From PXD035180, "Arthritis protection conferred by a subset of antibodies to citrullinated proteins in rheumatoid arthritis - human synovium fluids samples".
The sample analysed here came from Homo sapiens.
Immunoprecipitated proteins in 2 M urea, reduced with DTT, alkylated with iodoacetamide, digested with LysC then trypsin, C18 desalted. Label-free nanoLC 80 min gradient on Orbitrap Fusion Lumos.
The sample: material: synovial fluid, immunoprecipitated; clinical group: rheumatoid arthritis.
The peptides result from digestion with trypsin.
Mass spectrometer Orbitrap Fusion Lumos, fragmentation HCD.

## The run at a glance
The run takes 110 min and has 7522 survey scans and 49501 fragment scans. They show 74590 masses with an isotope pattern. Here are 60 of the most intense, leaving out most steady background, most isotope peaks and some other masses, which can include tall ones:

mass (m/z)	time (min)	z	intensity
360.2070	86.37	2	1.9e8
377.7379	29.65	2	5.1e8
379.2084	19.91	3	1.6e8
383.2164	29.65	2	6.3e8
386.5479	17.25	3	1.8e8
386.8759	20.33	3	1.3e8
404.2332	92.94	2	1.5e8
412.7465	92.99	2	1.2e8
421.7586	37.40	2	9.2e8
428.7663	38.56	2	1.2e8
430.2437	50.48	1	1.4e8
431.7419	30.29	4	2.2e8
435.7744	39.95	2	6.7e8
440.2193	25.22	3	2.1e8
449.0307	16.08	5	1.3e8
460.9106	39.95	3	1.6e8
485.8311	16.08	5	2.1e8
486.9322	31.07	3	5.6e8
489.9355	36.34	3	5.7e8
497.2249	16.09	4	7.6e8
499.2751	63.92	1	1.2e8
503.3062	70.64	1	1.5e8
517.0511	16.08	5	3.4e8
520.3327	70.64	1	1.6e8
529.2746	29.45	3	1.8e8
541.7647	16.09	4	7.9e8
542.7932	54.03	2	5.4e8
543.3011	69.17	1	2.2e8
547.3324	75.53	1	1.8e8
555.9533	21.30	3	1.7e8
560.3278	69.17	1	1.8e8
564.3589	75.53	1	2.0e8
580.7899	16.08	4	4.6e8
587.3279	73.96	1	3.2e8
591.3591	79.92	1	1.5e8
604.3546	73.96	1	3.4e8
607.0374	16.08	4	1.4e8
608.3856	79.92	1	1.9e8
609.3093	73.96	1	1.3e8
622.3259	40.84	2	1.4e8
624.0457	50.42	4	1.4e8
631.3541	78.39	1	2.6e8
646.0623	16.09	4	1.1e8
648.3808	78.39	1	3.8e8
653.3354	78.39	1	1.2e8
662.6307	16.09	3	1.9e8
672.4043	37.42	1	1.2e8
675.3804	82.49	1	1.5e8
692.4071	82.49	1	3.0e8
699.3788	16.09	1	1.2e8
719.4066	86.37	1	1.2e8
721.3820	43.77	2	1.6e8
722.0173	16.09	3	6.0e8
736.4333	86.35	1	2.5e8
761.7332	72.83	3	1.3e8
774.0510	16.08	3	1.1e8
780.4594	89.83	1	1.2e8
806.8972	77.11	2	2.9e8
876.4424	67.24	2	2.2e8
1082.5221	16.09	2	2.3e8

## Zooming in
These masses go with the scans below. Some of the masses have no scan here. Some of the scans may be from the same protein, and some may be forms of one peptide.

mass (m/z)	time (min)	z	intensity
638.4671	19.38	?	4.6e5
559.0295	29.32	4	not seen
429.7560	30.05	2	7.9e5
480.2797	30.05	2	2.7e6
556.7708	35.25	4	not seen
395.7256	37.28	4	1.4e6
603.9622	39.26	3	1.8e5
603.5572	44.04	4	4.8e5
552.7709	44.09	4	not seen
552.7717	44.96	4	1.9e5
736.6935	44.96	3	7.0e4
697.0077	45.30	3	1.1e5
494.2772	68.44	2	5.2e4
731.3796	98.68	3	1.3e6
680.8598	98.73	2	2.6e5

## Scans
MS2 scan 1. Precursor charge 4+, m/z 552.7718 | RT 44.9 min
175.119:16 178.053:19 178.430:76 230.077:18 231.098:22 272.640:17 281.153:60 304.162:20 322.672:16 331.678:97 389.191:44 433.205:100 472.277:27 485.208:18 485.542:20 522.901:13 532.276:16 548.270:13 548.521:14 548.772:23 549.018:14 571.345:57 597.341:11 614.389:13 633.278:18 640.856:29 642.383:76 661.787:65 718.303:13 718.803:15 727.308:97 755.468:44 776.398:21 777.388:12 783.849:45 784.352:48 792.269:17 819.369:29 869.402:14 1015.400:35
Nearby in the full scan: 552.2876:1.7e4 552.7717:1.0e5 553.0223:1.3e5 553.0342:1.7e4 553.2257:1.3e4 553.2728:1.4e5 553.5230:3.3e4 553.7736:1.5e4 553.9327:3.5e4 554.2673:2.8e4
Possible identities:
  KITEVALMGHLSC[+47.9847]DTKEER	0.90
Annotation:
m/z 175.119: y1
m/z 231.098: internal-TE
m/z 272.640: y4-NH3++
m/z 281.153: y4++
m/z 304.162: y2
m/z 322.672: y5-H2O++
m/z 331.678: y5++
m/z 389.191: y6++
m/z 433.205: y3
m/z 472.277: b4
m/z 485.208: y12+++
m/z 485.542: y12+++ M+1
m/z 522.901: y13+++
m/z 548.270: precursor-H2O++++
m/z 548.521: precursor-NH3++++
m/z 548.772: precursor-NH3++++ M+1
m/z 549.018: precursor-NH3++++ M+2
m/z 571.345: b5
m/z 597.341: b11++
m/z 614.389: a6
m/z 633.278: y10++
m/z 640.856: b12++
m/z 642.383: b6
m/z 661.787: y11++
m/z 718.303: y12-H2O++
m/z 718.803: y12-H2O++ M+1
m/z 727.308: y12++
m/z 755.468: b7
m/z 783.849: y13++
m/z 784.352: y13++ M+1
m/z 819.369: y14++
m/z 1015.400: y8

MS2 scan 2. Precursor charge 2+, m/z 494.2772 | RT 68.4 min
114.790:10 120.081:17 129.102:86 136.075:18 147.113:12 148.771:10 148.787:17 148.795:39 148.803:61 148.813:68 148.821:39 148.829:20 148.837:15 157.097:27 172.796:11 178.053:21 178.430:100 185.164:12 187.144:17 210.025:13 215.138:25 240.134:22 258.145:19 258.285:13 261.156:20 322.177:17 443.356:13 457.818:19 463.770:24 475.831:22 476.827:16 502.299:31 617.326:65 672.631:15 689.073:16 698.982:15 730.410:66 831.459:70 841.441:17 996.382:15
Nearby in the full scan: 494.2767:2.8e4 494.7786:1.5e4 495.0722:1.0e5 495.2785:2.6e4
Possible identities:
  [+43.0058]-LTLDIQNK	0.85
Annotation:
m/z 129.102: a1
m/z 147.113: y1
m/z 157.097: b1
m/z 240.134: b2-H2O
m/z 258.145: b2
m/z 261.156: y2
m/z 502.299: y4
m/z 617.326: y5
m/z 730.410: y6
m/z 831.459: y7
m/z 841.441: b7

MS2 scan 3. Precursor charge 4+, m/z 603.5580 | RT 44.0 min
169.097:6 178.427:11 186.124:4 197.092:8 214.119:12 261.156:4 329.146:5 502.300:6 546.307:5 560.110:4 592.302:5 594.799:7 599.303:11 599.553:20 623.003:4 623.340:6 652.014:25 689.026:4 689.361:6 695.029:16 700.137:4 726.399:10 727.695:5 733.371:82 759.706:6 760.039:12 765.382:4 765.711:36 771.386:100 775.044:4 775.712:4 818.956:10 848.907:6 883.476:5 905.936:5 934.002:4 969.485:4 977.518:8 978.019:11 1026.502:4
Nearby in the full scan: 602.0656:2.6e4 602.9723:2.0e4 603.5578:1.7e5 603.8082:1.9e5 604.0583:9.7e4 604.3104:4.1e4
Possible identities:
  VNDESTEGKTSYRLTLDIQNK	0.99
Annotation:
m/z 186.124: a2
m/z 197.092: b2-NH3
m/z 214.119: b2
m/z 261.156: y2
m/z 329.146: b3
m/z 502.300: y4
m/z 546.307: y14+++
m/z 599.303: precursor-NH3++++
m/z 599.553: precursor-NH3++++ M+1
m/z 623.003: y16+++
m/z 623.340: y16+++ M+1
m/z 652.014: y17+++
m/z 695.029: y18+++
m/z 726.399: y12++
m/z 733.371: y19+++
m/z 771.386: y20+++
m/z 818.956: y14++
m/z 883.476: y15++
m/z 934.002: y16++
m/z 977.518: y17++
m/z 978.019: y17++ M+1

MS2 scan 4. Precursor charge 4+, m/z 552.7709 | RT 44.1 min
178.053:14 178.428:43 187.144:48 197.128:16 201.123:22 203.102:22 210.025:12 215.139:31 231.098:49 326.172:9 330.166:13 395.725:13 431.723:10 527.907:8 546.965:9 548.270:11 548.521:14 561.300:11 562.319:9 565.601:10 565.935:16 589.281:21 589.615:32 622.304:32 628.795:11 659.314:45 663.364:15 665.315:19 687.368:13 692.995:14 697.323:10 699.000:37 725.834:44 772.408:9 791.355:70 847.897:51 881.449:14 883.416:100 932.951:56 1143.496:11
Possible identities:
  ITEVALMGHLSC[+47.9847]DTKEERK	0.85
Annotation:
m/z 187.144: a2
m/z 197.128: b2-H2O
m/z 201.123: internal-LS
m/z 203.102: internal-TE-CO
m/z 215.139: b2
m/z 231.098: internal-TE
m/z 326.172: b3-H2O
m/z 330.166: internal-TEV
m/z 395.725: y6++
m/z 527.907: y13+++
m/z 548.270: precursor-H2O++++
m/z 548.521: precursor-NH3++++
m/z 561.300: y4
m/z 565.601: y14+++
m/z 565.935: y14+++ M+1
m/z 589.281: y15+++
m/z 589.615: y15+++ M+1
m/z 622.304: y16+++
m/z 628.795: y10++
m/z 665.315: y17+++
m/z 697.323: y11++
m/z 699.000: y18+++
m/z 725.834: y12++
m/z 791.355: y13++
m/z 847.897: y14++
m/z 883.416: y15++
m/z 932.951: y16++
m/z 1143.496: y9

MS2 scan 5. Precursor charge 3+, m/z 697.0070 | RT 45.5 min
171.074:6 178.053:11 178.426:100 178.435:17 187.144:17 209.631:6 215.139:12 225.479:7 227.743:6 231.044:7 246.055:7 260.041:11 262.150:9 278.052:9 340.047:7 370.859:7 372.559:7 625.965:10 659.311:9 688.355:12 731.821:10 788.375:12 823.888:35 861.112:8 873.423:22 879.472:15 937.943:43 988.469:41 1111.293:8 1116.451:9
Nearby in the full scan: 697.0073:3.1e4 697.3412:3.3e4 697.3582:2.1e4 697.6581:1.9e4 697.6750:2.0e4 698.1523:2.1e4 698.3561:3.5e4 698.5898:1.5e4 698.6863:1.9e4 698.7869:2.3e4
Against scan 4, the neutral mass is about 119.06 Da lighter. Shared peaks include that scan's b2. Moved by the same mass, divided by the ion's charge: scan 4's y13++ to 731.821 (y12++ here), y14++ to 788.375 (y13++ here), y15++ to 823.888 (y14++ here), y16++ to 873.423 (y15++ here), y18+++ to 659.311 (y17+++ here).
Possible identities:
  ITEVALMGHLSC[+57.0215]DTKEER	0.90
Annotation:
m/z 187.144: a2
m/z 215.139: b2
m/z 659.311: y17+++
m/z 731.821: y12++
m/z 788.375: y13++
m/z 823.888: y14++
m/z 873.423: y15++
m/z 937.943: y16++
m/z 988.469: y17++

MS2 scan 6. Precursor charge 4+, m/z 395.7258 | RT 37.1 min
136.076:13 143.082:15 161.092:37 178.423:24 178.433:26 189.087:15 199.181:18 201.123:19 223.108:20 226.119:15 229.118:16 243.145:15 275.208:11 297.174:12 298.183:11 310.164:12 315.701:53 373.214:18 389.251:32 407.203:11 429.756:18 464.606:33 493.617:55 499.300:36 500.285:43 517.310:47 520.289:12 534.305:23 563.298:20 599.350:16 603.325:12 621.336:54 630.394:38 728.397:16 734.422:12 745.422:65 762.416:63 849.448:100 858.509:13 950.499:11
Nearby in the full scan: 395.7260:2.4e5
Possible identities:
  TSYRLTLDIQNKK	0.99
Annotation:
m/z 136.076: imm Y
m/z 161.092: a2
m/z 189.087: b2
m/z 201.123: internal-LD-CO
m/z 229.118: internal-LD
m/z 243.145: internal-NK
m/z 275.208: y2
m/z 315.701: y5++
m/z 373.214: y6++
m/z 389.251: y3
m/z 407.203: internal-SYR
m/z 429.756: y7++
m/z 464.606: y11+++
m/z 493.617: y12+++
m/z 499.300: y4-H2O
m/z 500.285: y4-NH3
m/z 517.310: y4
m/z 520.289: internal-SYRL
m/z 534.305: internal-YRLT
m/z 603.325: b5-H2O
m/z 621.336: b5
m/z 630.394: y5
m/z 728.397: y6-NH3
m/z 745.422: y6
m/z 858.509: y7
m/z 950.499: b8

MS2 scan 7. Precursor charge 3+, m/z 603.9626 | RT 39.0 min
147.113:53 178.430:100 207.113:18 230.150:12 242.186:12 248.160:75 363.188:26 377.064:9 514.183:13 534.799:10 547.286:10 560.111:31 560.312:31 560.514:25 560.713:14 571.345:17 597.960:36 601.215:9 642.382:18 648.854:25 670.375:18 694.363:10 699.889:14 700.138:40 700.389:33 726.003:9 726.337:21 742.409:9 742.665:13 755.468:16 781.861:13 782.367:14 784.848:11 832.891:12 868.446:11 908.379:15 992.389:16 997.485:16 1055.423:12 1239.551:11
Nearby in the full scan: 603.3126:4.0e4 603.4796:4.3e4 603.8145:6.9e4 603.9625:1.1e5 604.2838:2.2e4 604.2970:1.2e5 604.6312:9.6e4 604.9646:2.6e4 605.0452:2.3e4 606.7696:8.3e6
Against scan 1, the neutral mass is about 398.19 Da lighter. The peaks in common include scan 1's b5, b6 and b7.
Possible identities:
  KITEVALM[+15.9949]GHLSC[+47.9847]DTK	0.90
Annotation:
m/z 147.113: y1
m/z 230.150: y2-H2O
m/z 242.186: b2
m/z 248.160: y2
m/z 363.188: y3
m/z 514.183: y4
m/z 571.345: b5
m/z 597.960: precursor-H2O+++
m/z 601.215: y5
m/z 642.382: b6
m/z 648.854: b12++
m/z 755.468: b7
m/z 781.861: b14++
m/z 782.367: b14++ M+1
m/z 784.848: y14++
m/z 908.379: y8
m/z 1055.423: y9

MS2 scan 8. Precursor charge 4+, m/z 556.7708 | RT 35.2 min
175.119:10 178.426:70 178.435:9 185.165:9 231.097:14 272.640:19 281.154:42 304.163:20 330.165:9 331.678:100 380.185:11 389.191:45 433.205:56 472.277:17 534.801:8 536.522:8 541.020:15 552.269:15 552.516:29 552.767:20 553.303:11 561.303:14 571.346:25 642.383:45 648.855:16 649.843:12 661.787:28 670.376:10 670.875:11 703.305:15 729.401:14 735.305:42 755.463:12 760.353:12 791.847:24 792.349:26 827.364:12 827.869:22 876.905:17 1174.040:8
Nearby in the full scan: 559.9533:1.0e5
Relative to scan 1, this peptide measures about 16.00 Da heavier. Recurring here: that scan's b7, y1, y2, y3, y4++, y5++, y6++ and y11++. Moved by the same mass, divided by the ion's charge: scan 1's b12++ to 648.855, y12++ to 735.305, y13++ to 791.847, y14++ to 827.364.
Possible identities:
  KITEVALM[+15.9949]GHLSC[+47.9847]DTKEER	0.90
Annotation:
m/z 175.119: y1
m/z 231.097: internal-TE
m/z 272.640: y4-NH3++
m/z 281.154: y4++
m/z 304.163: y2
m/z 330.165: internal-TEV
m/z 331.678: y5++
m/z 380.185: y6-H2O++
m/z 389.191: y6++
m/z 433.205: y3
m/z 472.277: b4
m/z 552.269: precursor-H2O++++
m/z 552.516: precursor-NH3++++
m/z 552.767: precursor-NH3++++ M+1
m/z 561.303: y4
m/z 571.346: b5
m/z 642.383: b6
m/z 648.855: b12++
m/z 661.787: y11++
m/z 703.305: y12-CH4SO++
m/z 735.305: y12++
m/z 755.463: b7
m/z 760.353: y6-NH3
m/z 791.847: y13++
m/z 792.349: y13++ M+1
m/z 827.364: y14++
m/z 827.869: y14++ M+1
m/z 876.905: y15++

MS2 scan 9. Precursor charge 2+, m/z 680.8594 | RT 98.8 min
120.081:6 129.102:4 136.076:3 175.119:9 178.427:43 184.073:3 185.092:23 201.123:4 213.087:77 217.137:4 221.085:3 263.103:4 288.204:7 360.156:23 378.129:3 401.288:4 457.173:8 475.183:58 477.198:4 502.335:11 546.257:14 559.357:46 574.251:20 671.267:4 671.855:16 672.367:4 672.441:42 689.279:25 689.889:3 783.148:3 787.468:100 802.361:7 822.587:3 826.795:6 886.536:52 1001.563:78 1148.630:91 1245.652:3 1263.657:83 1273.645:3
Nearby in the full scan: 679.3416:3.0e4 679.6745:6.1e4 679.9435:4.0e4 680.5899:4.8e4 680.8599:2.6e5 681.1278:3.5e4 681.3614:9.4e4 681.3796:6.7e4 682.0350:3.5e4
Possible identities:
  PDFDVDLGTILR	0.99
Annotation:
m/z 120.081: imm F
m/z 175.119: y1
m/z 185.092: a2
m/z 213.087: b2
m/z 263.103: internal-DF
m/z 288.204: y2
m/z 360.156: b3
m/z 378.129: internal-DFD
m/z 401.288: y3
m/z 457.173: b4-H2O
m/z 475.183: b4
m/z 477.198: internal-DFDV
m/z 502.335: y4
m/z 546.257: a5
m/z 559.357: y5
m/z 574.251: b5
m/z 671.267: b6-H2O
m/z 671.855: precursor-H2O++
m/z 672.441: y6
m/z 689.279: b6
m/z 787.468: y7
m/z 802.361: b7
m/z 886.536: y8
m/z 1001.563: y9
m/z 1148.630: y10
m/z 1245.652: y11-H2O
m/z 1263.657: y11

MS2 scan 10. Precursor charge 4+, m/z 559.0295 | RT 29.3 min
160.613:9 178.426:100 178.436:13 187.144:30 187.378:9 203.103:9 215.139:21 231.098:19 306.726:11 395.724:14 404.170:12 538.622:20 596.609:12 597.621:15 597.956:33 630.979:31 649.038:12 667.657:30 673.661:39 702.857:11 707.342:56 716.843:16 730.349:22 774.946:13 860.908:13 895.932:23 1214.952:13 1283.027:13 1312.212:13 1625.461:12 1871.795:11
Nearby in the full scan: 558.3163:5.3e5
Against scan 4, the neutral mass is about 25.03 Da heavier. Recurring here: scan 4's b2 and y6++. Moved by the same mass, divided by the ion's charge: scan 4's y15++ to 895.932, y15+++ to 597.621, y17+++ to 673.661, y18+++ to 707.342.
Possible identities:
  ITEVALM[+15.9949]GHLSC[+57.0215]DTKEERK	0.90
Annotation:
m/z 187.144: a2
m/z 215.139: b2
m/z 395.724: y6++
m/z 597.621: y15+++
m/z 673.661: y17+++
m/z 707.342: y18+++
m/z 730.349: y12++
m/z 895.932: y15++

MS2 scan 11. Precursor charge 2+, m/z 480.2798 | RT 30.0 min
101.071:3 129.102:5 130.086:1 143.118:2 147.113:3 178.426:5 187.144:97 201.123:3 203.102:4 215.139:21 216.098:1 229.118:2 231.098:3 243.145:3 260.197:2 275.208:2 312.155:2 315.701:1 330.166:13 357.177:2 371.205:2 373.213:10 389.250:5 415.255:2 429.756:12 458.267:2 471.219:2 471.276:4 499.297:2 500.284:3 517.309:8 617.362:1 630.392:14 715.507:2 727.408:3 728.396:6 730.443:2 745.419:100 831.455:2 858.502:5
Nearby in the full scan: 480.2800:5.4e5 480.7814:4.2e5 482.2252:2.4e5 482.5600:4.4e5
Relative to scan 6, this peptide measures about 620.33 Da lighter. Recurring here: that scan's y3, y4, y5, y5++, y6, y6++, y7 and y7++. Moved by the same mass: that scan's b8 to 330.166 (b3 here).
Possible identities:
  TLDIQNKK	0.99
Annotation:
m/z 101.071: imm Q
m/z 129.102: y1-H2O
m/z 130.086: y1-NH3
m/z 147.113: y1
m/z 187.144: a2
m/z 201.123: internal-LD-CO
m/z 215.139: b2
m/z 229.118: internal-LD
m/z 243.145: internal-NK
m/z 275.208: y2
m/z 312.155: b3-H2O
m/z 315.701: y5++
m/z 330.166: b3
m/z 357.177: internal-DIQ
m/z 371.205: internal-QNK
m/z 373.213: y6++
m/z 389.250: y3
m/z 429.756: y7++
m/z 471.219: internal-DIQN
m/z 471.276: precursor-H2O++
m/z 499.297: y4-H2O
m/z 500.284: y4-NH3
m/z 517.309: y4
m/z 630.392: y5
m/z 727.408: y6-H2O
m/z 728.396: y6-NH3
m/z 745.419: y6
m/z 858.502: y7

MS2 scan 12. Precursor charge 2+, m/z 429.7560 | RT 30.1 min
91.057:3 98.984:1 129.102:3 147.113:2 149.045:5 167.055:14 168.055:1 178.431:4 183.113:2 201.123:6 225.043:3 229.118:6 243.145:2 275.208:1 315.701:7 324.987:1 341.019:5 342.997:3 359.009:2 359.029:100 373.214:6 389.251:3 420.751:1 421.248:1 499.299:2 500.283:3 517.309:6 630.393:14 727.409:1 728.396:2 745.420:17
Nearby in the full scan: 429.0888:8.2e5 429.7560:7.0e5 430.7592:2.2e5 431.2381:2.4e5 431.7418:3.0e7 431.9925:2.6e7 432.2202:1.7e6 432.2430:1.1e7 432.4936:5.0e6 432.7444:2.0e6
Against scan 11, this peptide measures about 101.05 Da lighter. The two peak together, so the shorter may have broken off the longer in the ion source. Shared peaks include scan 11's y1, y2, y3, y4, y5, y5++, y6 and y6++. Moved by the same mass: that scan's b3 to 229.118 (b2 here).
Possible identities:
  LDIQNKK	0.99
Annotation:
m/z 129.102: y1-H2O
m/z 147.113: y1
m/z 201.123: a2
m/z 229.118: b2
m/z 275.208: y2
m/z 315.701: y5++
m/z 373.214: y6++
m/z 389.251: y3
m/z 420.751: precursor-H2O++
m/z 499.299: y4-H2O
m/z 500.283: y4-NH3
m/z 517.309: y4
m/z 630.393: y5
m/z 727.409: y6-H2O
m/z 728.396: y6-NH3
m/z 745.420: y6

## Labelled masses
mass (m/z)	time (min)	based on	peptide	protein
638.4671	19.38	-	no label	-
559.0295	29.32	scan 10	ITEVALM[+15.9949]GHLSC[+57.0215]DTKEERK	APOB
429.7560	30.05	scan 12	LDIQNKK	APOB
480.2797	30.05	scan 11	TLDIQNKK	APOB
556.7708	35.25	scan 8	KITEVALM[+15.9949]GHLSC[+47.9847]DTKEER	APOB
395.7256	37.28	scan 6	TSYRLTLDIQNKK	APOB
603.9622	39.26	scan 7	KITEVALM[+15.9949]GHLSC[+47.9847]DTK	APOB
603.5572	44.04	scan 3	VNDESTEGKTSYRLTLDIQNK	APOB
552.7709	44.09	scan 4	ITEVALMGHLSC[+47.9847]DTKEERK	APOB
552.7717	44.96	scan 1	KITEVALMGHLSC[+47.9847]DTKEER	APOB
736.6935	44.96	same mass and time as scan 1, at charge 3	KITEVALMGHLSC[+47.9847]DTKEER	APOB
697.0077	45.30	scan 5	ITEVALMGHLSC[+57.0215]DTKEER	APOB
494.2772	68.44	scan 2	[+43.0058]-LTLDIQNK	APOB
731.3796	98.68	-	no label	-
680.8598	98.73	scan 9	PDFDVDLGTILR	APOB

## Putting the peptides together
- Scans 1, 2, 3, 4, 5, 6, 7, 8, 9, 10, 11 and 12: 10 peptides of Apolipoprotein B-100 (APOB, P04114). These scans cover residues 1067-1119 of its 4563 residues.